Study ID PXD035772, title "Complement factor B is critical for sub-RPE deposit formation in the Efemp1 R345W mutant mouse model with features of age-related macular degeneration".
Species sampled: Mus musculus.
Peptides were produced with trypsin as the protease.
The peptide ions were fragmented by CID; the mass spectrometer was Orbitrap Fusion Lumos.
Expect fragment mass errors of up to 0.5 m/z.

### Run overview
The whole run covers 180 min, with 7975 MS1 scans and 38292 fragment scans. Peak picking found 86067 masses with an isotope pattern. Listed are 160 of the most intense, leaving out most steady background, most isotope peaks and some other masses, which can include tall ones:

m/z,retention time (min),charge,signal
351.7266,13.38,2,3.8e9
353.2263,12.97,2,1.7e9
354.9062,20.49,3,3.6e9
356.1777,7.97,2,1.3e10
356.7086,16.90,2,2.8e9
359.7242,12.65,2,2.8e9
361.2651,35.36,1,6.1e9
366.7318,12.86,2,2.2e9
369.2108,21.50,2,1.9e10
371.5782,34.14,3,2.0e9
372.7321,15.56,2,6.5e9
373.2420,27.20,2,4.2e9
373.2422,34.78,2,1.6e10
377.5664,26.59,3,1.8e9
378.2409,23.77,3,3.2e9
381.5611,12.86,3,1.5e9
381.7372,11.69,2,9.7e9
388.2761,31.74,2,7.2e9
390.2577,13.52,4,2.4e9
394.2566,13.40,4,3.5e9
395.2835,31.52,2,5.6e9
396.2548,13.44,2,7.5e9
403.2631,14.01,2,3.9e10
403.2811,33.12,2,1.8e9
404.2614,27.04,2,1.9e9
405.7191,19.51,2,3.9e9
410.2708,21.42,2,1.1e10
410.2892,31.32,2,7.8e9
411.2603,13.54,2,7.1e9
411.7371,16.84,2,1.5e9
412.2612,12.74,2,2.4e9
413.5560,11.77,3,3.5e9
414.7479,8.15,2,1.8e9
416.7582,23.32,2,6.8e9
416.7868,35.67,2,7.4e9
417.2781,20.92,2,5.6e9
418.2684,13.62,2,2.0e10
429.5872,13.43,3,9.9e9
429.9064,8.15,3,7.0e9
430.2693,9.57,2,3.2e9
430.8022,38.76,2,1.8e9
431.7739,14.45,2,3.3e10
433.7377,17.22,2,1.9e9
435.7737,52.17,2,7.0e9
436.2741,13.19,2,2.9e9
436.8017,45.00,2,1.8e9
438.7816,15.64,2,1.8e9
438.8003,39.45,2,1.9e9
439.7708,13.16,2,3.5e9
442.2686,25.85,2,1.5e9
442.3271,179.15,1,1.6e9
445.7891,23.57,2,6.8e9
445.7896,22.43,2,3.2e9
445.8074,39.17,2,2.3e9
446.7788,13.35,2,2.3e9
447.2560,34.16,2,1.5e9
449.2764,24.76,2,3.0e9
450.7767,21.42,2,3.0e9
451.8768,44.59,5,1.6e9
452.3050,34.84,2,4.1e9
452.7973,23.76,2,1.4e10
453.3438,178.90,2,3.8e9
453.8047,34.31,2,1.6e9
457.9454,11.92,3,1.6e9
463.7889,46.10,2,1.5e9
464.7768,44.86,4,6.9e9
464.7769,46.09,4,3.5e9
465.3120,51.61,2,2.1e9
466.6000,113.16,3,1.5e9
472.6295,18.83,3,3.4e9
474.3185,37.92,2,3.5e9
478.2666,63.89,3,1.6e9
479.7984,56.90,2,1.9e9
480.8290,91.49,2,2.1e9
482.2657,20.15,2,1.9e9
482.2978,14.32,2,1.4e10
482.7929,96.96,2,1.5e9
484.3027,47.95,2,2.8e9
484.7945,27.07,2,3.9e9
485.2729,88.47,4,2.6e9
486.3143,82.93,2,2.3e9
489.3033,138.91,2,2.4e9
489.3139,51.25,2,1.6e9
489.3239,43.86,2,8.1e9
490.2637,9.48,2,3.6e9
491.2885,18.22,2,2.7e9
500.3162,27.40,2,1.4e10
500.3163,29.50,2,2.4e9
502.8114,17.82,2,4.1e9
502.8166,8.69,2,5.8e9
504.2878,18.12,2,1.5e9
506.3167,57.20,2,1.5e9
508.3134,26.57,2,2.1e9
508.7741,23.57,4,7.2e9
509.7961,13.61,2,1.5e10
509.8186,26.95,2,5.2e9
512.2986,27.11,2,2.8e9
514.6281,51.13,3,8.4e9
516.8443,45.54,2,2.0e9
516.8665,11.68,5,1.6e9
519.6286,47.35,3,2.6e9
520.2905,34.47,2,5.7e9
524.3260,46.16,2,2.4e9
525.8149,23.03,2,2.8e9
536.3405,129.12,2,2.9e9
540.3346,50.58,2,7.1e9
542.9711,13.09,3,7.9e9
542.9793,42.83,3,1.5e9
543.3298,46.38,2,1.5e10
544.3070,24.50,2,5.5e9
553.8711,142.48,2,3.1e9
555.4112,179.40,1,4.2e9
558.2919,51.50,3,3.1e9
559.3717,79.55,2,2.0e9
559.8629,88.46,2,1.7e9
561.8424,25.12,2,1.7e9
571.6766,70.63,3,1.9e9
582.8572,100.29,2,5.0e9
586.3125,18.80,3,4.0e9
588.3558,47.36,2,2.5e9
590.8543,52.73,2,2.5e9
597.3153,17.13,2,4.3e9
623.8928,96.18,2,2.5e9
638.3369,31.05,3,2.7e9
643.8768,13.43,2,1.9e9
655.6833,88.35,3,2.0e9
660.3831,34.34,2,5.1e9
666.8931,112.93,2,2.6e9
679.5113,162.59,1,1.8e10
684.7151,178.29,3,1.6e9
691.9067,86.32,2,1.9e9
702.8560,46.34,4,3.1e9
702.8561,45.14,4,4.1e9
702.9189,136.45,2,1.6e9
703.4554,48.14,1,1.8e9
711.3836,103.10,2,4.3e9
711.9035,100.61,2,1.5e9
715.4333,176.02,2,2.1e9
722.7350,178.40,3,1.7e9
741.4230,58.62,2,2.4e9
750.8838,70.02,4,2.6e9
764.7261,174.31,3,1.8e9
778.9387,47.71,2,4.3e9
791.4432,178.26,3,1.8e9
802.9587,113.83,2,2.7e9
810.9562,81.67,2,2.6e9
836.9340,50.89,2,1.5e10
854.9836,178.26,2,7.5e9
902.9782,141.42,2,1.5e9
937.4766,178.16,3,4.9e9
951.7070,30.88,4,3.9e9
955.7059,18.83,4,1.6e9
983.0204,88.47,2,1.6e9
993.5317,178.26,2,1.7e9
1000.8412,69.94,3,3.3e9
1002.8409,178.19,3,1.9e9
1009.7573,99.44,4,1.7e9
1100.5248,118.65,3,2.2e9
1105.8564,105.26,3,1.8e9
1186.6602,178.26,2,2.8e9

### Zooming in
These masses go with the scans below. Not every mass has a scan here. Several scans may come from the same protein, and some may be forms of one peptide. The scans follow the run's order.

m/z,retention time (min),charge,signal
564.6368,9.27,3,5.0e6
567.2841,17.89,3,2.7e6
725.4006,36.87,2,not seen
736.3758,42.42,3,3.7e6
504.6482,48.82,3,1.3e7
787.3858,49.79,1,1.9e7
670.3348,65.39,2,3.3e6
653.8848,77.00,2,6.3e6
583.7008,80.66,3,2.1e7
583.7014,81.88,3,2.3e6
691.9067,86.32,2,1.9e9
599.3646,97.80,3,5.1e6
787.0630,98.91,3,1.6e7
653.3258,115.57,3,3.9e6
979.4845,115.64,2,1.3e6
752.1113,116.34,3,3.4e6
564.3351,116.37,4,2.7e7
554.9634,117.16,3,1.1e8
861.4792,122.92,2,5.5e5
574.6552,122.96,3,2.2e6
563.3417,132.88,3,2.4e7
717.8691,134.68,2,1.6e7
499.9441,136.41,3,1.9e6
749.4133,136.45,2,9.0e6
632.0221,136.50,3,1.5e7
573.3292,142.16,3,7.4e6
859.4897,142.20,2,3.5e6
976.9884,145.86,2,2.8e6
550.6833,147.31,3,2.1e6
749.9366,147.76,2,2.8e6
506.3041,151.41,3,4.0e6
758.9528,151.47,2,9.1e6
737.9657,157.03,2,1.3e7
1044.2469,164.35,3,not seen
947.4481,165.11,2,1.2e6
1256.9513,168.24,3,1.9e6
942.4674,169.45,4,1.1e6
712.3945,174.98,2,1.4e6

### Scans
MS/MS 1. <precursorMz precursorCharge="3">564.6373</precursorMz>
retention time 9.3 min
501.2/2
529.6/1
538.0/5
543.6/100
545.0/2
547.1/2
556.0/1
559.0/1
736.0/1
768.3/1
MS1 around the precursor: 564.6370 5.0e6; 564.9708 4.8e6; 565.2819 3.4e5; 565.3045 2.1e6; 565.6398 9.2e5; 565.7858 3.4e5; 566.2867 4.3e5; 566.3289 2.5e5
Best hit: [TMT6plex]-GRPGPVAGHSQM[Oxidation]PR
How sure: 60%
Runners-up: something else (prob. 40%)
From: Protein transport protein Sec31A (Sec31a, Q3UPL0), if the peptide is right
Annotation: no ion series assigned

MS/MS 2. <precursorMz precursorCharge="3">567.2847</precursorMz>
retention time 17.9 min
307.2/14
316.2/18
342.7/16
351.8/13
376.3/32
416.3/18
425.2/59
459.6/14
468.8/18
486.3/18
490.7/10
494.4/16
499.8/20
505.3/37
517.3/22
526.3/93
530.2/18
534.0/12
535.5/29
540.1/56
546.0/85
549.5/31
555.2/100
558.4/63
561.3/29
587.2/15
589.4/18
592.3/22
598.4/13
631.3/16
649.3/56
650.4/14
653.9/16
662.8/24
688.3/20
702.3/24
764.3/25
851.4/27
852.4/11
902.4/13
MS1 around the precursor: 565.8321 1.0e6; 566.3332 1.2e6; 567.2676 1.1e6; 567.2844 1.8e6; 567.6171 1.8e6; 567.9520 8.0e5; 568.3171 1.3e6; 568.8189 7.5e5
Best hit: [TMT6plex]-YHTAM[Oxidation]SDGSEK[TMT6plex]
How sure: 99%
Runners-up: none close
From: Unconventional myosin-VIIa (Myo7a, P97479)
Annotation: b8 2+ = 555.2, b7 2+ = 526.3, b5 2+ = 425.2, y4 = 649.3, y2 = 505.3, y1 = 376.3, y8 2+ = 535.5, prec-H2O 3+ = 561.3, y6 = 851.4, y5 = 764.3, b4 = 702.3, b10 2+ = 662.8, b7-H2O 2+ = 517.3, y3 = 592.3, y7 2+ = 499.8, b5-H2O 2+ = 416.3, b9-H2O 2+ = 589.4, b6 2+ = 468.8, b3 2+ = 316.2, b2 = 530.2, b3 = 631.3, b10-H2O 2+ = 653.9, y4 isotope = 650.4, b9 2+ = 598.4, b4 2+ = 351.8, y6 isotope = 852.4

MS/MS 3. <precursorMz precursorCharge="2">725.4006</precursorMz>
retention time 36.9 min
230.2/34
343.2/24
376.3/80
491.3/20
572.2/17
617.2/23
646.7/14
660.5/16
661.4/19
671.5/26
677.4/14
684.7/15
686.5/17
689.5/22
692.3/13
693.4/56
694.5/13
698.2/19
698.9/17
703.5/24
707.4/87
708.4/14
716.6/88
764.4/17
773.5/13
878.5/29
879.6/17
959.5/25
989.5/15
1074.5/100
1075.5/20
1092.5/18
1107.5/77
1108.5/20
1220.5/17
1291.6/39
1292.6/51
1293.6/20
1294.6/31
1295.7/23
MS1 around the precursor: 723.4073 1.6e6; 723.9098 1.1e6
Best hit: [TMT6plex]-ITQNSGEDK[TMT6plex]
How sure: 99%
Runners-up: none close
From: Microtubule-associated serine/threonine-protein kinase 4 (Mast4, Q811L6)
Annotation: b8 = 1074.5, prec-H2O 2+ = 716.6, y1 = 376.3, y8 = 1107.5, y6 = 878.5, b7 = 959.5, b1 = 343.2, y8 isotope = 1108.5, y2 = 491.3, b8 isotope = 1075.5, y6 isotope = 879.6, b3 = 572.2, y5 = 764.4, y7-NH3 = 989.5, y4 = 677.4, b5 = 773.5

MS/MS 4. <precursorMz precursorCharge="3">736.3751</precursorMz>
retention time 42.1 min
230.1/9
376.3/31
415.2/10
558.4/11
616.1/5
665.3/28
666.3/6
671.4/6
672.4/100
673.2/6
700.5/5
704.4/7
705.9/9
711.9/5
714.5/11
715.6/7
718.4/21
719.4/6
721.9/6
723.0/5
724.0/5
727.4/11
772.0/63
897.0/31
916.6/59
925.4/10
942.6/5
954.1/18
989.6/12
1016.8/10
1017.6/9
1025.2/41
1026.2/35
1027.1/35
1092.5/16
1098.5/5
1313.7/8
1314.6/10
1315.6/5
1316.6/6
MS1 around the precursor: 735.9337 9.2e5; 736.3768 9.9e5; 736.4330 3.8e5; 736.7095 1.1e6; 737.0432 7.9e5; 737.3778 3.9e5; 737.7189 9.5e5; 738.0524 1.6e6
Best hit: [TMT6plex]-ANPSC[Carbamidomethyl]SIRPGTGDSSDK[TMT6plex]
How sure: 90%
Runners-up: none close
From: Zinc finger protein 385B (Znf385b, Q8BXJ8)
Annotation: y11-H2O 2+ = 672.4, b13 2+ = 772.0, b16 2+ = 916.6, y1 = 376.3, y15 2+ = 897.0, y4 = 665.3, y16 2+ = 954.1, y9 = 1092.5, b8 2+ = 558.4, b12 2+ = 714.5, b2 = 415.2, y4 isotope = 666.3, b7-NH3 = 942.6, b8-NH3 = 1098.5

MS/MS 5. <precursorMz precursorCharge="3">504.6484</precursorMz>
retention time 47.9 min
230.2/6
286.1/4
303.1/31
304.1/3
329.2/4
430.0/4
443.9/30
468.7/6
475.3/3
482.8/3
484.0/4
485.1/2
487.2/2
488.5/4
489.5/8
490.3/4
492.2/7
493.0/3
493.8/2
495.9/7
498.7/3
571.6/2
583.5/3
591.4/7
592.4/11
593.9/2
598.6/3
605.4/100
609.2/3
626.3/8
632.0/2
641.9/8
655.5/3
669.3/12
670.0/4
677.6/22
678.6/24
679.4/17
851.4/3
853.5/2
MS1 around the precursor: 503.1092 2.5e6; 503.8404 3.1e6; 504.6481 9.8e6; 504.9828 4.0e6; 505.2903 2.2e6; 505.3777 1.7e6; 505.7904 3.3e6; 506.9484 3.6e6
Best hit: [TMT6plex]-VTVK[TMT6plex]PPEQR
How sure: 99%
Runners-up: none close
From: Pleckstrin homology domain-containing family A member 7 (Plekha7, Q3UIL6)
Annotation: b7 2+ = 605.4, y2 = 303.1, b4 2+ = 443.9, b8 2+ = 669.3, y8 2+ = 592.4, y5 = 626.3, b1 = 329.2, y2-NH3 = 286.1

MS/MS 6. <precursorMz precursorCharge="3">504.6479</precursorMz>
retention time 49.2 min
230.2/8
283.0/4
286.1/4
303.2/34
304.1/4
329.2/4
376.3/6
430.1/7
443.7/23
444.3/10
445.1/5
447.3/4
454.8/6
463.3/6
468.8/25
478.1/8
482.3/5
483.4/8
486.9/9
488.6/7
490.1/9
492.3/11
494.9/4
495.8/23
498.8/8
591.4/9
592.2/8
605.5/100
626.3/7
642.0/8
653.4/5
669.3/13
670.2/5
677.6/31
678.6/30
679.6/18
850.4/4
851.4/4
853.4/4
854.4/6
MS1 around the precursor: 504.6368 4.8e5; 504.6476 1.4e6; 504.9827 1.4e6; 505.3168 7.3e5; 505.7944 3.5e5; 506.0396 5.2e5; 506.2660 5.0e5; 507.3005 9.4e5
Same precursor as scan 5. Shared peaks include that scan's b1, b4 2+, b7 2+, b8 2+, y2 and y5.
Best hit: [TMT6plex]-VTVK[TMT6plex]PPEQR
How sure: 98%
Runners-up: none close
From: Pleckstrin homology domain-containing family A member 7 (Plekha7, Q3UIL6)
Annotation: b7 2+ = 605.5, y2 = 303.2, b4 2+ = 443.7, b8 2+ = 669.3, y6 2+ or b5 2+ = 492.3, prec-H2O 3+ = 498.8, y5 = 626.3, b2 = 430.1, b1 = 329.2, y2-NH3 = 286.1

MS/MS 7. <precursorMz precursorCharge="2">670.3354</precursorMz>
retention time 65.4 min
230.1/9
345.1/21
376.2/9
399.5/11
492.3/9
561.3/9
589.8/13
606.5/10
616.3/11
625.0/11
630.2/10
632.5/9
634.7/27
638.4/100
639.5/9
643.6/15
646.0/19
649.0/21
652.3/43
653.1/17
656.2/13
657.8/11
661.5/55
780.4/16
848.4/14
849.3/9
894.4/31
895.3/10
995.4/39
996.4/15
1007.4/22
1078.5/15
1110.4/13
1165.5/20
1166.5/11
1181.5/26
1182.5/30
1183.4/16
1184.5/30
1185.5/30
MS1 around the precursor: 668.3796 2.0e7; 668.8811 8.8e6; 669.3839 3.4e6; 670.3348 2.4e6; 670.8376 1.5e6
Best hit: [TMT6plex]-DFC[Carbamidomethyl]QNIASR
How sure: 99%
Runners-up: none close
From: Unconventional myosin-VIIa (Myo7a, P97479)
Annotation: prec-H2O 2+ = 661.5, b3 = 652.3, y8 = 995.4, b5 = 894.4, b6 = 1007.4, b1 = 345.1, b8 = 1165.5, b3 isotope = 653.1, b4 = 780.4, b7 = 1078.5, y8 isotope = 996.4, y7 = 848.4, b8 isotope = 1166.5, b5 isotope = 895.3, b2 = 492.3, y7 isotope = 849.3

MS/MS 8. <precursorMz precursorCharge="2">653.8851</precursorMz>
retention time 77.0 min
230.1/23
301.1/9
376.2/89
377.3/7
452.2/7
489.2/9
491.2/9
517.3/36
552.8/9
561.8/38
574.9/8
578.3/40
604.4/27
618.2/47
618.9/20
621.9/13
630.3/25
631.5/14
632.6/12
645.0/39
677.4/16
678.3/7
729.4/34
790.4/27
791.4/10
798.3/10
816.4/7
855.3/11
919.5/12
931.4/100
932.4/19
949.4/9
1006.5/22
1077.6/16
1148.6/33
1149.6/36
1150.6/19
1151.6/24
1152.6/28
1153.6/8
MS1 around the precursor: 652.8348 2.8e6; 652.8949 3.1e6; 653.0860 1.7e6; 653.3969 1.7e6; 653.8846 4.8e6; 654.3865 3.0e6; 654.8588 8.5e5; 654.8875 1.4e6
Best hit: [TMT6plex]-ASELVSDK[TMT6plex]
How sure: 99%
Runners-up: none close
From: DENN domain-containing protein 5A (Dennd5a, Q6PAL8)
Annotation: b7 = 931.4, y1 = 376.2, y3 = 578.3, prec-H2O 2+ = 645.0, b3 = 517.3, b5 = 729.4, y5 = 790.4, b4 = 630.3, y7 = 1006.5, b7 isotope = 932.4, y4 = 677.4, y6 = 919.5, b6-H2O = 798.3, y5 isotope = 791.4, b1 = 301.1, a3 = 489.2, y2 = 491.2, y1 isotope = 377.3, b6 = 816.4, y4 isotope = 678.3

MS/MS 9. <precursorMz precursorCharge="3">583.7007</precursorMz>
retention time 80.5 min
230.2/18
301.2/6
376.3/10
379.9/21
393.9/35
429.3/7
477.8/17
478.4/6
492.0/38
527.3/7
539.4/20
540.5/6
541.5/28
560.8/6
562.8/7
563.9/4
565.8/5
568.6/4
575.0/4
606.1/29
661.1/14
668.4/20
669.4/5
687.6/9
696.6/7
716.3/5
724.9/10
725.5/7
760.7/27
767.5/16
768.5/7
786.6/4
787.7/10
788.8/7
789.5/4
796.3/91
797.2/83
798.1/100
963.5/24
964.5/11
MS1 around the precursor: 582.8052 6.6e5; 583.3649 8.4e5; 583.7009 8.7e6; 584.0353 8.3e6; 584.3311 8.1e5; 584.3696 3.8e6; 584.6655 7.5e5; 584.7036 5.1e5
Best hit: [TMT6plex]-AQK[TMT6plex]PVVEYK[TMT6plex]
How sure: 99%
Runners-up: none close
From: Envoplakin (Evpl, Q9D952)
Annotation: b5 2+ = 492.0, b3 2+ = 393.9, b7 2+ = 606.1, b6 2+ = 541.5, y6 = 963.5, y2 = 539.4, y3 = 668.4, y4 = 767.5, y7 2+ = 661.1, y6 isotope = 964.5, y8 2+ = 724.9, y1 = 376.3, b8 2+ = 687.6, b2 = 429.3, b1 = 301.2, y2 isotope = 540.5, y3 isotope = 669.4, b3 = 786.6

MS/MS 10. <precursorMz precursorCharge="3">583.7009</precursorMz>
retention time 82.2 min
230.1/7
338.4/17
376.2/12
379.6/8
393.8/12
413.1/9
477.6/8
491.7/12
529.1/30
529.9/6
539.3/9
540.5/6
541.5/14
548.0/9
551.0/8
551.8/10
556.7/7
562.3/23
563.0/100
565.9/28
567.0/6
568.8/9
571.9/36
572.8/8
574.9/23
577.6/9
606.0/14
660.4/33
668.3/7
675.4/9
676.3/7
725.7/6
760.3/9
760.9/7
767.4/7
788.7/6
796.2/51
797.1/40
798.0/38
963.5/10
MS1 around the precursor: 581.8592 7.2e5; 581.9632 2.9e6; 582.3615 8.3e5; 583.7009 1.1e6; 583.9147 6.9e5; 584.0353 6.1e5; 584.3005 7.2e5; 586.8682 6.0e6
The same precursor as scan 9, but 2 min later. The peaks in common include that scan's b5 2+, b6 2+, b7 2+, y1, y2, y3, y4 and y6.
Best hit: [TMT6plex]-AQK[TMT6plex]PVVEYK[TMT6plex]
How sure: 90%
Runners-up: none close
From: Envoplakin (Evpl, Q9D952)
Annotation: b7 2+ = 606.0, b6 2+ = 541.5, b5 2+ = 491.7, b3 2+ = 393.8, y1 = 376.2, y6 = 963.5, y2 = 539.3, prec-H2O 3+ = 577.6, y4 = 767.4, y3 = 668.3

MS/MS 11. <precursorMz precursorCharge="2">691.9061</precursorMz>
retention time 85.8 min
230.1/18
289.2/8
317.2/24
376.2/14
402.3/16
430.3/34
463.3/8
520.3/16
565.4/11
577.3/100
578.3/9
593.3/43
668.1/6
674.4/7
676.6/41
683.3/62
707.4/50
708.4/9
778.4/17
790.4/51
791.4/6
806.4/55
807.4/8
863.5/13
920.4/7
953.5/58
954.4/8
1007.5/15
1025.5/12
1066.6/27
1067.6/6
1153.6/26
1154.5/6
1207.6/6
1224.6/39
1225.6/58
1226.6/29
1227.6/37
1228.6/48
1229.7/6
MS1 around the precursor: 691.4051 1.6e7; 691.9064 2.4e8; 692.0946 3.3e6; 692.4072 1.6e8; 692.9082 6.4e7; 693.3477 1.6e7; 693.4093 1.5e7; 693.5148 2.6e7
Best hit: [TMT6plex]-SLYNVGGSK[TMT6plex]
How sure: 99%
Runners-up: none close
From: Keratin, type II cytoskeletal 5 (Krt5, Q922U2) (or a close relative)
Annotation: y4 = 577.3, prec-H2O 2+ = 683.3, y7 = 953.5, b5 = 806.4, y6 = 790.4, b4 = 707.4, b3 = 593.3, y5 = 676.6, b2 = 430.3, y8 = 1066.6, b1 = 317.2, y3 = 520.3, a2 = 402.3, b8 = 1007.5, y1 = 376.2, b6 = 863.5, a3 = 565.4, y4 isotope = 578.3, b4 isotope = 708.4, a1 = 289.2, y2 = 463.3, b5 isotope = 807.4, y7 isotope = 954.4, b7 = 920.4, y6 isotope = 791.4, y8 isotope = 1067.6

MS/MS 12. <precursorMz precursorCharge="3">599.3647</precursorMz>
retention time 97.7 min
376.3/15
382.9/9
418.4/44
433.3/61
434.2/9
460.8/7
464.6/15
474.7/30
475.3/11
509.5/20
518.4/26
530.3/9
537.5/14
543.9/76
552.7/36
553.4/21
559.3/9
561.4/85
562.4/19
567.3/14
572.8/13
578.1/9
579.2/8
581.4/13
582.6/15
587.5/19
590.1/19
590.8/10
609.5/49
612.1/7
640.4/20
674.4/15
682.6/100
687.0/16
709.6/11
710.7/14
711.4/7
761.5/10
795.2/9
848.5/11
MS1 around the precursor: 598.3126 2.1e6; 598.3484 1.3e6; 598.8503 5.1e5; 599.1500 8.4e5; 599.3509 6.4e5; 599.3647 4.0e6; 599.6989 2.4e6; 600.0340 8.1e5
Best hit: [TMT6plex]-QGHIVAISSIQGK[TMT6plex]
How sure: 99%
Runners-up: none close
From: Dehydrogenase/reductase SDR family member 7B (Dhrs7b, Q99J47)
Annotation: b11 2+ = 682.6, y3 = 561.4, y2 = 433.3, b10-H2O 2+ = 609.5, b6 2+ = 418.4, b8 2+ = 518.4, b8-H2O 2+ = 509.5, y3 isotope = 562.4, y1 = 376.3, y4 = 674.4, y6 = 848.5, y5 = 761.5, y2 isotope = 434.2, b5 2+ = 382.9

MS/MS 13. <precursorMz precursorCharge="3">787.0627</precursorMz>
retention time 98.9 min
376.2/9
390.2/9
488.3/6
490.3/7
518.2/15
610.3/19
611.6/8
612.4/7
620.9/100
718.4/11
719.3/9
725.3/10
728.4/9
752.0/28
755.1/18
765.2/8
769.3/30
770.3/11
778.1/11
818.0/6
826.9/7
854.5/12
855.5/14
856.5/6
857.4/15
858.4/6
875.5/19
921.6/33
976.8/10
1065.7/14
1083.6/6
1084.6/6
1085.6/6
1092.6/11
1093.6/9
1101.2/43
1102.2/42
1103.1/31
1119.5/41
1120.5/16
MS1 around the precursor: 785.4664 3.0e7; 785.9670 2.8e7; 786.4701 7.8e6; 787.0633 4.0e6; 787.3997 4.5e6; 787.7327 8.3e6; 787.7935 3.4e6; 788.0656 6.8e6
Best hit: [TMT6plex]-C[Carbamidomethyl]QPIEFDSTGNRDYAK[TMT6plex]
How sure: 99%
Runners-up: none close
From: Integrin alpha-V (Itgav, P43406)
Annotation: y9 2+ = 620.9, b7 = 1119.5, y14 2+ = 921.6, y11 2+ = 752.0, b13 2+ = 875.5, y3 = 610.3, b7 isotope = 1120.5, b5 = 857.4, b2 = 518.2, y4 = 725.3, y1 = 376.2, b4 = 728.4, b1 = 390.2, a2 = 490.3, b12 2+ = 818.0, b5 isotope = 858.4

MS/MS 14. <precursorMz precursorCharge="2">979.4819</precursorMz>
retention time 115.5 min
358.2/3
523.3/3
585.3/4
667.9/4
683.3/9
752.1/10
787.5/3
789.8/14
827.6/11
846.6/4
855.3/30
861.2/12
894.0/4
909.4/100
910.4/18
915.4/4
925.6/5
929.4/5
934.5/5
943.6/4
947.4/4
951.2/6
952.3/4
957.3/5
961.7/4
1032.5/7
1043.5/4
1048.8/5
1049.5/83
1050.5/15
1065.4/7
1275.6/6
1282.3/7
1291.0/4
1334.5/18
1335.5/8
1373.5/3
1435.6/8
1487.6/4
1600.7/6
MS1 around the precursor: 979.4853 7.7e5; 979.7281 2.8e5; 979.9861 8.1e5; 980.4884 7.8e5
Best hit: [TMT6plex]-QLNTTFDPEC[Carbamidomethyl]PGPPR
How sure: 99%
Runners-up: none close
From: 1-phosphatidylinositol 4,5-bisphosphate phosphodiesterase delta-3 (Plcd3, Q8K2J0)
Annotation: y8 = 909.4, b7 = 1049.5, y8 isotope = 910.4, b7 isotope = 1050.5, y6 = 683.3, b10 = 1435.6, b7-NH3 = 1032.5, b9 = 1275.6, y14 = 1600.7, b6 = 934.5, y13 = 1487.6, b3 = 585.3, y5 = 523.3, y12 = 1373.5, b1 = 358.2, b5 = 787.5

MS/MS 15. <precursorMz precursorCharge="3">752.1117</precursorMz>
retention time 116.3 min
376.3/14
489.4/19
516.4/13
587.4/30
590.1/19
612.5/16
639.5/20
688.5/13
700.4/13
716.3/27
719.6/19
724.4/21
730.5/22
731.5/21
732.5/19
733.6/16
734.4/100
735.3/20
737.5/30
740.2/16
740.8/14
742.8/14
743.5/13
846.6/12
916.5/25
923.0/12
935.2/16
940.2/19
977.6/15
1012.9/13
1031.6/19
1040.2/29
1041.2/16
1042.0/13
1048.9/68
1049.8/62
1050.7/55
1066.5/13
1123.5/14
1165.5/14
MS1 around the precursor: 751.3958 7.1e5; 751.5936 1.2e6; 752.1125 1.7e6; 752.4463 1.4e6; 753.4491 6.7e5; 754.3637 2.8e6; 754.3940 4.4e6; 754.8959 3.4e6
Best hit: [TMT6plex]-RTTAENEFVMLK[TMT6plex]K[TMT6plex]
How sure: 99%
Runners-up: none close
From: Keratin, type II cytoskeletal 5 (Krt5, Q922U2) (or a close relative)
Annotation: y8 2+ = 734.4, b9 2+ = 639.5, b7 = 1031.6, b12 2+ = 940.2, b8 2+ or y11 3+ = 590.1, y4 2+ = 489.4, y6 2+ = 612.5, y12 2+ = 935.2, y4 = 977.6, y1 = 376.3, b7 2+ = 516.4, y3 = 846.6

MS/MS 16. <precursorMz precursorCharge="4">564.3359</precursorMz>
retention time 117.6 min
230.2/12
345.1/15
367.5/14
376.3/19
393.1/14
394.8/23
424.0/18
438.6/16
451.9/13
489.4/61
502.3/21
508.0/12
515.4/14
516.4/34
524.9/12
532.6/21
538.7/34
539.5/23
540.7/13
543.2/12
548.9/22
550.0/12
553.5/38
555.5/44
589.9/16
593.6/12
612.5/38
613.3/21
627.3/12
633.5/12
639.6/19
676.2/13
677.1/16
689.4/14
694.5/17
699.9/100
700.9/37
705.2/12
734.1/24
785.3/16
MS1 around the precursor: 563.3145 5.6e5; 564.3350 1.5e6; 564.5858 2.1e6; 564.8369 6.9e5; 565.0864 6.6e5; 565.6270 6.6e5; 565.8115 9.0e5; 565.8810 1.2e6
Same neutral mass as scan 15, at another charge. The peaks in common include scan 15's b7 2+, b9 2+, y1, y4 2+, y6 2+ and y8 2+.
Best hit: [TMT6plex]-RTTAENEFVMLK[TMT6plex]K[TMT6plex]
How sure: 99%
Runners-up: none close
From: Keratin, type II cytoskeletal 5 (Krt5, Q922U2) (or a close relative)
Annotation: y4 2+ = 489.4, y6 2+ = 612.5, b7 2+ = 516.4, y8 2+ = 734.1, b5 2+ = 394.8, b9 2+ = 639.6, y1 = 376.3, y3 2+ = 424.0, y7 2+ = 677.1, b8 2+ = 589.9, y2 2+ = 367.5, b6 2+ or y7 3+ = 451.9, b10 2+ = 705.2

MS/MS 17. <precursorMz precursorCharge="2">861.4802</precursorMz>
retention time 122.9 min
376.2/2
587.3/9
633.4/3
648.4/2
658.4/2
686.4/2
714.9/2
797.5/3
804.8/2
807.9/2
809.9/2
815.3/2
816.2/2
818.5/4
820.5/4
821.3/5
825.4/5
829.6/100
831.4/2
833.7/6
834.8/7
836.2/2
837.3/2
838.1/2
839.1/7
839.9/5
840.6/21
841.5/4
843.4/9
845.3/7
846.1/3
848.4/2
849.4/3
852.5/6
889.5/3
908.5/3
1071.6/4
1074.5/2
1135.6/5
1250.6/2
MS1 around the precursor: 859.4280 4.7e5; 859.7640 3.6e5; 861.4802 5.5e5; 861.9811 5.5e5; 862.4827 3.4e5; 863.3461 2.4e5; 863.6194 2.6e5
Best hit: [TMT6plex]-IEDVM[Oxidation]AGLSANK[TMT6plex]
How sure: 90%
Runners-up: none close
From: Pleckstrin homology domain-containing family A member 7 (Plekha7, Q3UIL6)
Annotation: b3 = 587.3, prec-H2O 2+ = 852.5, y9 = 1135.6, y6 = 818.5, y7 = 889.5, a4 = 658.4, b4 = 686.4, b8 = 1074.5, y4 = 648.4, y10 = 1250.6, y1 = 376.2

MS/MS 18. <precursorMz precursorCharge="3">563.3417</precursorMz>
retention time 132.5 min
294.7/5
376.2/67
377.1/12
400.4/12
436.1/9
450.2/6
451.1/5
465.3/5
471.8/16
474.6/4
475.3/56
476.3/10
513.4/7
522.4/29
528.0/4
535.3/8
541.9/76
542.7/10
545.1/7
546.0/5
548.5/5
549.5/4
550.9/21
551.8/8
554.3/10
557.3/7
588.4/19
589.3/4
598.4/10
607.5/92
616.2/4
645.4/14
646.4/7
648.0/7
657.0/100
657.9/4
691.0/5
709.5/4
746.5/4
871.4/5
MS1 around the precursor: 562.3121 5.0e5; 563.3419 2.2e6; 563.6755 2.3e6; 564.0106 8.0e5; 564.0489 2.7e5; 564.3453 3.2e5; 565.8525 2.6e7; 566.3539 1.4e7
Best hit: [TMT6plex]-SGAGNIAAATGLVK[TMT6plex]
How sure: 99%
Runners-up: none close
From: Beta-synuclein (Sncb, Q91ZZ3)
Annotation: b13 2+ = 657.0, b12 2+ = 607.5, b11-H2O 2+ = 541.9, y1 = 376.2, y2 = 475.3, b10 2+ = 522.4, b11 2+ = 550.9, y3 = 588.4, y4 = 645.4, y1 isotope = 377.1, b7 2+ or y6-H2O 2+ = 400.4, y2 isotope = 476.3, b12-H2O 2+ or b5-H2O = 598.4, b8 2+ or y7-H2O 2+ = 436.1, y4 isotope = 646.4, y3 2+ = 294.7, b8 = 871.4, y3 isotope = 589.3, y5 = 746.5, b5 = 616.2

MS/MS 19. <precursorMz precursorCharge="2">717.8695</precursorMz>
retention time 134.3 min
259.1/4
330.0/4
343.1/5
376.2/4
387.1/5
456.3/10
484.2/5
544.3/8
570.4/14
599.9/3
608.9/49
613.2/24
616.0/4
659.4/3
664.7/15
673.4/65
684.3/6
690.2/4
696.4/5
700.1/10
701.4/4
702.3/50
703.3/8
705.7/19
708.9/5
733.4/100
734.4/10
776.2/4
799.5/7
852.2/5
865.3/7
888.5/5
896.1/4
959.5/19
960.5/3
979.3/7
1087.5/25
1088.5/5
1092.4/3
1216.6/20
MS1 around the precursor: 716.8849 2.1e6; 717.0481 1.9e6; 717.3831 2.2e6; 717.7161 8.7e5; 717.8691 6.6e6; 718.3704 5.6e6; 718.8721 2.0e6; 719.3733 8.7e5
Best hit: [TMT6plex]-ILNYPEQEEA
How sure: 99%
Runners-up: none close
From: E3 ubiquitin-protein ligase MARCHF5 (Marchf5, Q3KNM2)
Annotation: b4 = 733.4, y6 = 702.3, b7 = 1087.5, b8 = 1216.6, b6 = 959.5, b3 = 570.4, b4 isotope = 734.4, b2 = 456.3, y6 isotope = 703.3, y7 = 865.3, y8 = 979.3, y6-H2O = 684.3, prec-H2O 2+ = 708.9, b7 isotope = 1088.5, b1 = 343.1, y3-H2O = 330.0, y9 = 1092.4, b6 isotope = 960.5

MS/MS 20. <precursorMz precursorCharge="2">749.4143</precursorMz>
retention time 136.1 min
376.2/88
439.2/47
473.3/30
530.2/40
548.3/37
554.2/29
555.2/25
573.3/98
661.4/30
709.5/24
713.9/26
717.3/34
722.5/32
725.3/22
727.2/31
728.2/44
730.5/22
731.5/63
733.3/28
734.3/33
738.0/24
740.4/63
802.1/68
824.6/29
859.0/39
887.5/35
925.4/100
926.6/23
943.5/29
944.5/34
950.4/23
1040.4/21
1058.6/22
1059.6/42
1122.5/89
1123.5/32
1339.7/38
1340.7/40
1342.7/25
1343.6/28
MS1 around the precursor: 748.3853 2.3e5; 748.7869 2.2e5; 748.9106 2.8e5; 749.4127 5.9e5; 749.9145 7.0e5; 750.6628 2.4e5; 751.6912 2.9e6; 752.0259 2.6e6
Best hit: [TMT6plex]-DLDTYLGDK[TMT6plex]
How sure: 99%
Runners-up: none close
From: Hematopoietic prostaglandin D synthase (Hpgds, Q9JHF7)
Annotation: y6 = 925.4, b3 = 573.3, b8 = 1122.5, y1 = 376.2, prec-H2O 2+ = 740.4, y3 = 548.3, b8 isotope = 1123.5, y4 = 661.4, y5 = 824.6, b6 = 950.4, y6 isotope = 926.6, y7 = 1040.4

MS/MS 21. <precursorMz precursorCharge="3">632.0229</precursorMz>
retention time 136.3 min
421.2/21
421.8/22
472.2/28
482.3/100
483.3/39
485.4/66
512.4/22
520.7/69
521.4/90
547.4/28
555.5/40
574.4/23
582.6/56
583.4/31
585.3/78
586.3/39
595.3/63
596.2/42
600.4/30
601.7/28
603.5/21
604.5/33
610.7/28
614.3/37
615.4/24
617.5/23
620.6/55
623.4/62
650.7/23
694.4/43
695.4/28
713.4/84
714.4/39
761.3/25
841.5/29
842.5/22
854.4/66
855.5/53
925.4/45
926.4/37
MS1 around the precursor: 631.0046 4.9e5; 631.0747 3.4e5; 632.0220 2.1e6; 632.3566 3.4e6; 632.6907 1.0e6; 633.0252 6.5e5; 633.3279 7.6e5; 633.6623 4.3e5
Best hit: [TMT6plex]-ELLQQQAC[Carbamidomethyl]VLGLHR
How sure: 99%
Runners-up: none close
From: Envoplakin (Evpl, Q9D952)
Annotation: y4 = 482.3, b4 = 713.4, b3 = 585.3, b7 2+ = 520.7, y7 = 854.4, y5 = 595.3, y8 = 925.4, y6 = 694.4, b3 isotope = 586.3, y4 isotope = 483.3, b4 isotope = 714.4, b5 = 841.5, b2 = 472.2, b9 2+ = 650.7, b5 2+ = 421.2

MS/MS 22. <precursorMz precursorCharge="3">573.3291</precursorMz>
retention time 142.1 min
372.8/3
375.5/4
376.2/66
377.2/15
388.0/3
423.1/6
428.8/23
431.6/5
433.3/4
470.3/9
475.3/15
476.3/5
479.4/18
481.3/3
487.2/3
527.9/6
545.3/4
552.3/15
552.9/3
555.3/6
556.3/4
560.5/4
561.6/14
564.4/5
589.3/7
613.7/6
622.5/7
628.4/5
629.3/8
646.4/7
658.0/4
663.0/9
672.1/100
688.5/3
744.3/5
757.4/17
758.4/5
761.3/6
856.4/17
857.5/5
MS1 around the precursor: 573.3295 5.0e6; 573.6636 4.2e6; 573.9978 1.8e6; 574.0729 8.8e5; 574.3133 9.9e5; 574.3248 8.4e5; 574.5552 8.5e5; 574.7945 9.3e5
Best hit: [TMT6plex]-GDLLEVTDGNVK[TMT6plex]
How sure: 99%
Runners-up: none close
From: N-alpha-acetyltransferase 25, NatB auxiliary subunit (Naa25, Q8BWZ3)
Annotation: b11 2+ = 672.1, y1 = 376.2, b6 2+ = 428.8, b7 2+ = 479.4, b5 = 757.4, b6 = 856.4, y1 isotope = 377.2, y2 = 475.3, b11-H2O 2+ = 663.0, b7-H2O 2+ = 470.3, y4-NH3 = 629.3, y4 = 646.4, y3 = 589.3, y5 = 761.3, y5-NH3 = 744.3, b5 isotope = 758.4, b6 isotope = 857.5, y2 isotope = 476.3, y7 2+ = 481.3

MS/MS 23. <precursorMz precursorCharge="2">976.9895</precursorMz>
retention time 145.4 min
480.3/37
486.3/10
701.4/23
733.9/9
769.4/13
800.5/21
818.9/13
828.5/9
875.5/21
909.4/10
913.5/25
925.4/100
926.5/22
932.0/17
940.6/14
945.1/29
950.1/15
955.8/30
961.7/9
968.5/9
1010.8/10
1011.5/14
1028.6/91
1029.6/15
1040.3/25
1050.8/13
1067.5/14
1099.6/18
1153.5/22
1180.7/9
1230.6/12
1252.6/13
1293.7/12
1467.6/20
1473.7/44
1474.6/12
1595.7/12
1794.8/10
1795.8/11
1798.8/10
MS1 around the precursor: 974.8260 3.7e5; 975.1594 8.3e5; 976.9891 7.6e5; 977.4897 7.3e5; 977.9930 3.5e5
Best hit: [TMT6plex]-QQSQVLDAMQDSFAR
How sure: 99%
Runners-up: none close
From: Clusterin (Clu, Q06890)
Annotation: y8 = 925.4, b7 = 1028.6, b11 = 1473.7, y4 = 480.3, b6 = 913.5, y9 = 1040.3, b4 = 701.4, y10 = 1153.5, y8 isotope = 926.5, b5 = 800.5, y13 = 1467.6, b8 = 1099.6, b7 isotope = 1029.6, b7-NH3 = 1011.5, y11 = 1252.6, b9 = 1230.6, y14 = 1595.7, b11 isotope = 1474.6, b2 = 486.3

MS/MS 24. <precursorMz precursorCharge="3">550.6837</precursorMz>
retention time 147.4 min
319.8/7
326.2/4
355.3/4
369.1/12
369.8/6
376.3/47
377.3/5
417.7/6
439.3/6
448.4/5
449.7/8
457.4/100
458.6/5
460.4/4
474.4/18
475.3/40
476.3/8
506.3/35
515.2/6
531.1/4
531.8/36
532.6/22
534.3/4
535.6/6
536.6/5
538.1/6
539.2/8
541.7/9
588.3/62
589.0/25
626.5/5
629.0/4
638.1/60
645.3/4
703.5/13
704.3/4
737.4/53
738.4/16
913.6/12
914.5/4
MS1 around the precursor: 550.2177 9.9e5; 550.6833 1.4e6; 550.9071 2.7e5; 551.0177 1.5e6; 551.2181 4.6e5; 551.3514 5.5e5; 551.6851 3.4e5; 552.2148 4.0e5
Best hit: [TMT6plex]-HTAVVPLDLVK[TMT6plex]
How sure: 99%
Runners-up: none close
From: Solute carrier family 25 member 3 (Slc25a3, Q8VEM8)
Annotation: y6 2+ = 457.4, y3 = 588.3, b10 2+ = 638.1, b5 = 737.4, y1 = 376.3, y2 = 475.3, b8 2+ = 531.8, b7 2+ = 474.4, b5 isotope = 738.4, y4 = 703.5, b5 2+ = 369.1, y6 = 913.6, b3 = 539.2, y2 isotope = 476.3, b4 2+ = 319.8, b6 2+ = 417.7, y1 isotope = 377.3, y6 isotope = 914.5, y4 isotope = 704.3

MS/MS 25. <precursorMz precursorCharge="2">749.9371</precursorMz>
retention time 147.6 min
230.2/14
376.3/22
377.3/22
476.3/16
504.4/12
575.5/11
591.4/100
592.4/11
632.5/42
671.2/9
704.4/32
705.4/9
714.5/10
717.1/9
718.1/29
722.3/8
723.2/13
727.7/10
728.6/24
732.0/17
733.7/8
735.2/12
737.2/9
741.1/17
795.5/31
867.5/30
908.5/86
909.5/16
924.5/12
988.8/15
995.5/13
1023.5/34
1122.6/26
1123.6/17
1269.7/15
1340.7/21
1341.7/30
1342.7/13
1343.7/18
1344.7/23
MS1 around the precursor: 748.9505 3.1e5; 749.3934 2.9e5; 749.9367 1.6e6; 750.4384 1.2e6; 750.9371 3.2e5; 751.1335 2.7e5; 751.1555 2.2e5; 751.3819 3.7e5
Best hit: [TMT6plex]-FVDLYGAQK[TMT6plex]
How sure: 99%
Runners-up: none close
From: Trifunctional enzyme subunit alpha, mitochondrial (Hadha, Q8BMS1)
Annotation: b3 = 591.4, y6 = 908.5, y4 = 632.5, y7 = 1023.5, b4 = 704.4, y5 = 795.5, b5 = 867.5, y8 = 1122.6, y1 = 376.3, b1 = 377.3, prec-H2O 2+ = 741.1, b2 = 476.3, y6 isotope = 909.5, b7 = 995.5, y2 = 504.4, b6 = 924.5, b3 isotope = 592.4, y3 = 575.5, b4 isotope = 705.4

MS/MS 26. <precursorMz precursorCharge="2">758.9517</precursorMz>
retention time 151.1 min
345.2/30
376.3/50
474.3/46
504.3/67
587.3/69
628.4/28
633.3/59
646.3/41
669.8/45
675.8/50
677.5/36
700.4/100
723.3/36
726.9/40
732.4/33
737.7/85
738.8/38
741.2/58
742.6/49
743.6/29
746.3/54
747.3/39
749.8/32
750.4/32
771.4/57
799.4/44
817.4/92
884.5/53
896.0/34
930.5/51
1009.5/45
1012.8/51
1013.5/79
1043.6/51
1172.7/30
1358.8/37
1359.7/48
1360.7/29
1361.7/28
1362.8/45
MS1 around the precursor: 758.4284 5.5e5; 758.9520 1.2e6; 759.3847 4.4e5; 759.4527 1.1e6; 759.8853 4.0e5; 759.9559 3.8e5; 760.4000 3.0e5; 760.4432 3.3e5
Best hit: [TMT6plex]-DELLALEQK[TMT6plex]
How sure: 99%
Runners-up: none close
From: Envoplakin (Evpl, Q9D952)
Annotation: b4 = 700.4, y5 = 817.4, b7 = 1013.5, b3 = 587.3, y2 = 504.3, y3 = 633.3, b5 = 771.4, y4 = 746.3, b6 = 884.5, y6 = 930.5, y7 = 1043.6, y1 = 376.3, b2 = 474.3, prec-H2O 2+ = 749.8, y8 = 1172.7, b1 = 345.2

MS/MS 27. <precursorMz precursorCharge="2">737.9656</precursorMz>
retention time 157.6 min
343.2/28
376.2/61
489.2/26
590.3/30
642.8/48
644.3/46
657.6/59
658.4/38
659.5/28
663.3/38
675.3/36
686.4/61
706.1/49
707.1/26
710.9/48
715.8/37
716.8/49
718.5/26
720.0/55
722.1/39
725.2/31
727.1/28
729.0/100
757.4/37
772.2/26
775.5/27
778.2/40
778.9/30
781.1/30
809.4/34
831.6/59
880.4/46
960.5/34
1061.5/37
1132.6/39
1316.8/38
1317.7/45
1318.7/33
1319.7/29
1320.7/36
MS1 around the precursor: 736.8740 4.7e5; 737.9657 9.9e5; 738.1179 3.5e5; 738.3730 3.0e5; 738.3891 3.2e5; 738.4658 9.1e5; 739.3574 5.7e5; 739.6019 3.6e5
Best hit: [TMT6plex]-LATELQTLK[TMT6plex]
How sure: 99%
Runners-up: none close
From: Envoplakin (Evpl, Q9D952)
Annotation: prec-H2O 2+ = 729.0, y1 = 376.2, y5 = 831.6, b4 = 644.3, y8 = 1132.6, y7 = 1061.5, b5 = 757.4, y6 = 960.5, y3 = 590.3, b1 = 343.2, y4 = 718.5, y2 = 489.2

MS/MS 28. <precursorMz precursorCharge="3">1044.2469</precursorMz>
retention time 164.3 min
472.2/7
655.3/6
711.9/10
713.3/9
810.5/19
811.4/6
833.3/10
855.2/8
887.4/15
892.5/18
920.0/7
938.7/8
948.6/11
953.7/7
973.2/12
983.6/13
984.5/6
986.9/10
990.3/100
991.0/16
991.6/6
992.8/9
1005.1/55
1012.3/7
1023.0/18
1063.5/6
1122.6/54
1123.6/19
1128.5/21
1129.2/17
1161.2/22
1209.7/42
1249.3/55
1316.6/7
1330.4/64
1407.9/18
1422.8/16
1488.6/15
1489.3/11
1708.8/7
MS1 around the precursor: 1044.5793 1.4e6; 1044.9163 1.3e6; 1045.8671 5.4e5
Best hit: [TMT6plex]-RPASTAGLPTAGLPTAM[Oxidation]GLPSGAPPGVATIR
How sure: 90%
Runners-up: none close
From: Protein MTSS 2 (Mtss2, Q6P9S0)
Annotation: b19 2+ = 1005.1, b25-H2O 2+ = 1249.3, y12 = 1122.6, b24 2+ = 1209.7, b23 2+ = 1161.2, y12 isotope = 1123.6, y8 = 810.5, b13 = 1422.8, b8 = 983.6, b18 2+ = 948.6, b13 2+ or y15-NH3 2+ = 711.9, y7 = 713.3, y18 2+ = 855.2, y10 = 938.7, b17 2+ = 920.0, y18 = 1708.8, y8 isotope = 811.4, b12 2+ = 655.3, b9-NH3 = 1063.5, b8 isotope = 984.5

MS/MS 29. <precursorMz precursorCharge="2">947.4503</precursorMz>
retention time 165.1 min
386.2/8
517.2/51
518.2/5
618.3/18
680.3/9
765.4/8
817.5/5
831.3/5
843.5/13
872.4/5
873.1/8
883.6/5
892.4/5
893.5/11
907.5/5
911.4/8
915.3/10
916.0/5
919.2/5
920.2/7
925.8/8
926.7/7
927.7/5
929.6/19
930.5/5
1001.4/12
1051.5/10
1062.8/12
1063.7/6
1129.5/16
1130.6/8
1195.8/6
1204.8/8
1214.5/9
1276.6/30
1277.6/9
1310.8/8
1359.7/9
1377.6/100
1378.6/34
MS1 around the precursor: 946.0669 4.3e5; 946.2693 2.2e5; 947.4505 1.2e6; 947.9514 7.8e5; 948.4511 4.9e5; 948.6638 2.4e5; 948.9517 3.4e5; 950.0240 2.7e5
Best hit: [TMT6plex]-YESAYGTQFTPC[Carbamidomethyl]QL
How sure: 90%
Runners-up: none close
From: Trifunctional enzyme subunit alpha, mitochondrial (Hadha, Q8BMS1)
Annotation: b10 = 1377.6, y4 = 517.2, b10 isotope = 1378.6, b9 = 1276.6, y5 = 618.3, b8 = 1129.5, b5 = 843.5, b7 = 1001.4, y7 = 893.5, y9 = 1051.5, b9 isotope = 1277.6, b10-H2O = 1359.7, y10 = 1214.5, b4 = 680.3, b8 isotope = 1130.6, y6 = 765.4, y4 isotope = 518.2, a6 = 872.4

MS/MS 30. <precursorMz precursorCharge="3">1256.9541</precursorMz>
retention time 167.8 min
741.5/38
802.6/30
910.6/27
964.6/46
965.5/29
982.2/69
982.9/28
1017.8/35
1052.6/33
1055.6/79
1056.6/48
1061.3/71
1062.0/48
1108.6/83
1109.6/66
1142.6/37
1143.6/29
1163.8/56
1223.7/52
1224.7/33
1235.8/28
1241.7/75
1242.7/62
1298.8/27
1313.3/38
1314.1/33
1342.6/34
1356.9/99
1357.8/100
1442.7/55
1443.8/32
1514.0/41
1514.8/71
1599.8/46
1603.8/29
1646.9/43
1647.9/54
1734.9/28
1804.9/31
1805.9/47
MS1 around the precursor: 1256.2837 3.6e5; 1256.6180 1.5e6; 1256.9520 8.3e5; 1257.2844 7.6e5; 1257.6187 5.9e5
Best hit: [TMT6plex]-GGGGLGLGSGLSVGGSGFSAGSSQGGM[Oxidation]SFGSGGGSGSSVK[TMT6plex] via the M+2 peak
How sure: 85%
Runners-up: something else (prob. 15%)
From: Keratin, type II cytoskeletal 5 (Krt5, Q922U2) (or a close relative)
Annotation: y29 2+ = 1356.9, y11 = 1108.6, b11 = 1055.6, b13 = 1241.7, y22 2+ = 1061.3, y20 2+ = 982.2, y11 isotope = 1109.6, b13 isotope = 1242.7, b16 = 1442.7, b13-H2O = 1223.7, b11 isotope = 1056.6, y9 = 964.6, b18 or b38 2+ = 1646.9, y33 2+ = 1514.0, b7 = 741.5, y28 2+ = 1313.3, b12 = 1142.6, y21 2+ = 1017.8, y13 = 1342.6, b13-H2O isotope = 1224.7, b16 isotope = 1443.8, b20 = 1804.9, y16 2+ = 802.6, y9 isotope = 965.5, y16 = 1603.8, b12 isotope = 1143.6, b14 = 1298.8

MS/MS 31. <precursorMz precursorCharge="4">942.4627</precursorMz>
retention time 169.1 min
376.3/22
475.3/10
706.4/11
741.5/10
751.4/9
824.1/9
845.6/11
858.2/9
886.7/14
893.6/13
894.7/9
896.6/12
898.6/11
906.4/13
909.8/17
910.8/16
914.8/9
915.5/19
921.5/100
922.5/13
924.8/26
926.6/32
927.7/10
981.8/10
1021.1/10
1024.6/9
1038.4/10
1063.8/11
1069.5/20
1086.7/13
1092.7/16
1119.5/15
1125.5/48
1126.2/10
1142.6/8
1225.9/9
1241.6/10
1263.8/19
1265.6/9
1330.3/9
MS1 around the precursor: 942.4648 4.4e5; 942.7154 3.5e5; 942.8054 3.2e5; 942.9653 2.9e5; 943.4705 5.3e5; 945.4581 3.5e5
Best hit: [TMT6plex]-GGGGLGLGSGLSVGGSGFSAGSSQGGM[Oxidation]SFGSGGGSGSSVK[TMT6plex]
How sure: 60%
Runners-up: something else (prob. 40%)
From: Keratin, type II cytoskeletal 5 (Krt5, Q922U2) (or a close relative), if the peptide is right
Annotation: y23-H2O 2+ = 1125.5, y1 = 376.3, y27 2+ = 1263.8, y5 = 706.4, y20 2+ = 981.8, b7 = 741.5, y2 = 475.3, b13 = 1241.6, b29 2+ = 1330.3, b12 = 1142.6

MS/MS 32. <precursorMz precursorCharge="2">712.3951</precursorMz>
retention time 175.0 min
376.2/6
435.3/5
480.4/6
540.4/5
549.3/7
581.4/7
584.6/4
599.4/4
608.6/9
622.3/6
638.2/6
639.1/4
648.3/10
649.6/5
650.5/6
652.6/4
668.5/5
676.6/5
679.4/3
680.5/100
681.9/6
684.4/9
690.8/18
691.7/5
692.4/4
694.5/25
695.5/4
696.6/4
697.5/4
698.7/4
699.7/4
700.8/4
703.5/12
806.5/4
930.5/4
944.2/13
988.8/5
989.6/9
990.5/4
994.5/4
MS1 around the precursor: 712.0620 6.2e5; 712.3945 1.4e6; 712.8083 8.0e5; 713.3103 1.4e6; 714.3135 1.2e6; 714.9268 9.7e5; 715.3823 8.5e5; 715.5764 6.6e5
Best hit: no peptide assigned

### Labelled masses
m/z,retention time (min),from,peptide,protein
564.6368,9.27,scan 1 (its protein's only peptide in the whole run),[TMT6plex]-GRPGPVAGHSQM[Oxidation]PR (uncertain),"Sec31a, if the peptide is right (rests on one peptide)"
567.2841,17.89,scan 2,[TMT6plex]-YHTAM[Oxidation]SDGSEK[TMT6plex],Myo7a
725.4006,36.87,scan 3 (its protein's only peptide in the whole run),[TMT6plex]-ITQNSGEDK[TMT6plex],Mast4 (rests on one peptide)
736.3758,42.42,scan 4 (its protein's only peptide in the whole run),[TMT6plex]-ANPSC[Carbamidomethyl]SIRPGTGDSSDK[TMT6plex],Znf385b (rests on one peptide)
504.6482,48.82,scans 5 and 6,[TMT6plex]-VTVK[TMT6plex]PPEQR,Plekha7
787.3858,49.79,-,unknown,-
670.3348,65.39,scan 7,[TMT6plex]-DFC[Carbamidomethyl]QNIASR,Myo7a
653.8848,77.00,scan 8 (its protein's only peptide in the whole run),[TMT6plex]-ASELVSDK[TMT6plex],Dennd5a (rests on one peptide)
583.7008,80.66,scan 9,[TMT6plex]-AQK[TMT6plex]PVVEYK[TMT6plex],Evpl
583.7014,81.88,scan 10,[TMT6plex]-AQK[TMT6plex]PVVEYK[TMT6plex],Evpl
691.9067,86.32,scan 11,[TMT6plex]-SLYNVGGSK[TMT6plex],Krt5 (or a close relative)
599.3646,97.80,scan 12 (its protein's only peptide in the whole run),[TMT6plex]-QGHIVAISSIQGK[TMT6plex],Dhrs7b (rests on one peptide)
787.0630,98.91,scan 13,[TMT6plex]-C[Carbamidomethyl]QPIEFDSTGNRDYAK[TMT6plex],Itgav
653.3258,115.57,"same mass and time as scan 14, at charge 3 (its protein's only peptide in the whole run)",[TMT6plex]-QLNTTFDPEC[Carbamidomethyl]PGPPR,Plcd3 (rests on one peptide)
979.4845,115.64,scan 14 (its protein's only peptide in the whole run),[TMT6plex]-QLNTTFDPEC[Carbamidomethyl]PGPPR,Plcd3 (rests on one peptide)
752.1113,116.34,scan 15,[TMT6plex]-RTTAENEFVMLK[TMT6plex]K[TMT6plex],Krt5 (or a close relative)
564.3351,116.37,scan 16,[TMT6plex]-RTTAENEFVMLK[TMT6plex]K[TMT6plex],Krt5 (or a close relative)
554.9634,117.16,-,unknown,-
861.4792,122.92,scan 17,[TMT6plex]-IEDVM[Oxidation]AGLSANK[TMT6plex],Plekha7
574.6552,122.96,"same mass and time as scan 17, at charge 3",[TMT6plex]-IEDVM[Oxidation]AGLSANK[TMT6plex],Plekha7
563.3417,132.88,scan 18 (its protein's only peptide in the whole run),[TMT6plex]-SGAGNIAAATGLVK[TMT6plex],Sncb (rests on one peptide)
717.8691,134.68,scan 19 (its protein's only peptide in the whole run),[TMT6plex]-ILNYPEQEEA,Marchf5 (rests on one peptide)
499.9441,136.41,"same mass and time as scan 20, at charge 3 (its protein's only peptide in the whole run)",[TMT6plex]-DLDTYLGDK[TMT6plex],Hpgds (rests on one peptide)
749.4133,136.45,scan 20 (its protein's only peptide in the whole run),[TMT6plex]-DLDTYLGDK[TMT6plex],Hpgds (rests on one peptide)
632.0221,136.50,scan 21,[TMT6plex]-ELLQQQAC[Carbamidomethyl]VLGLHR,Evpl
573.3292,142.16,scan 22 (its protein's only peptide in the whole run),[TMT6plex]-GDLLEVTDGNVK[TMT6plex],Naa25 (rests on one peptide)
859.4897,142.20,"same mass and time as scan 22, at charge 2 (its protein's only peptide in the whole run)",[TMT6plex]-GDLLEVTDGNVK[TMT6plex],Naa25 (rests on one peptide)
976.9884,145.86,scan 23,[TMT6plex]-QQSQVLDAMQDSFAR,Clu
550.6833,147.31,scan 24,[TMT6plex]-HTAVVPLDLVK[TMT6plex],Slc25a3
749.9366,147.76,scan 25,[TMT6plex]-FVDLYGAQK[TMT6plex],Hadha
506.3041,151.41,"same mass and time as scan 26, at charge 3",[TMT6plex]-DELLALEQK[TMT6plex],Evpl
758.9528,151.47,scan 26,[TMT6plex]-DELLALEQK[TMT6plex],Evpl
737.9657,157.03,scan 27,[TMT6plex]-LATELQTLK[TMT6plex],Evpl
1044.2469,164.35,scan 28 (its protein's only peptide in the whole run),[TMT6plex]-RPASTAGLPTAGLPTAM[Oxidation]GLPSGAPPGVATIR,Mtss2 (rests on one peptide)
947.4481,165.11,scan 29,[TMT6plex]-YESAYGTQFTPC[Carbamidomethyl]QL,Hadha
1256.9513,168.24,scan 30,[TMT6plex]-GGGGLGLGSGLSVGGSGFSAGSSQGGM[Oxidation]SFGSGGGSGSSVK[TMT6plex] via the M+2 peak,Krt5 (or a close relative)
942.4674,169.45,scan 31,[TMT6plex]-GGGGLGLGSGLSVGGSGFSAGSSQGGM[Oxidation]SFGSGGGSGSSVK[TMT6plex] (uncertain),"Krt5 (or a close relative), if the peptide is right"
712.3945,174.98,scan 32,unknown,-

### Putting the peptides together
- Scans 2 and 7: 2 peptides of Unconventional myosin-VIIa (Myo7a, P97479). These scans cover residues 1057-1067 and 1926-1934 of its 2215 residues.
- Scans 5, 6 and 17: 2 peptides of Pleckstrin homology domain-containing family A member 7 (Plekha7, Q3UIL6). These scans cover residues 591-599 and 812-823 of its 1118 residues.
- Scans 9, 10, 21, 26 and 27: 4 peptides of Envoplakin (Evpl, Q9D952). These scans cover residues 481-489, 681-694, 1059-1067 and 1244-1252 of its 2035 residues.
- Scans 11, 15, 16 and 30: 3 peptides of Keratin, type II cytoskeletal 5 (Krt5, Q922U2). These scans cover residues 61-69, 259-271 and 527-566 of its 580 residues. Scan 31 may belong here too.
- Scans 25 and 29: 2 peptides of Trifunctional enzyme subunit alpha, mitochondrial (Hadha, Q8BMS1). These scans cover residues 720-728 and 736-749 of its 763 residues.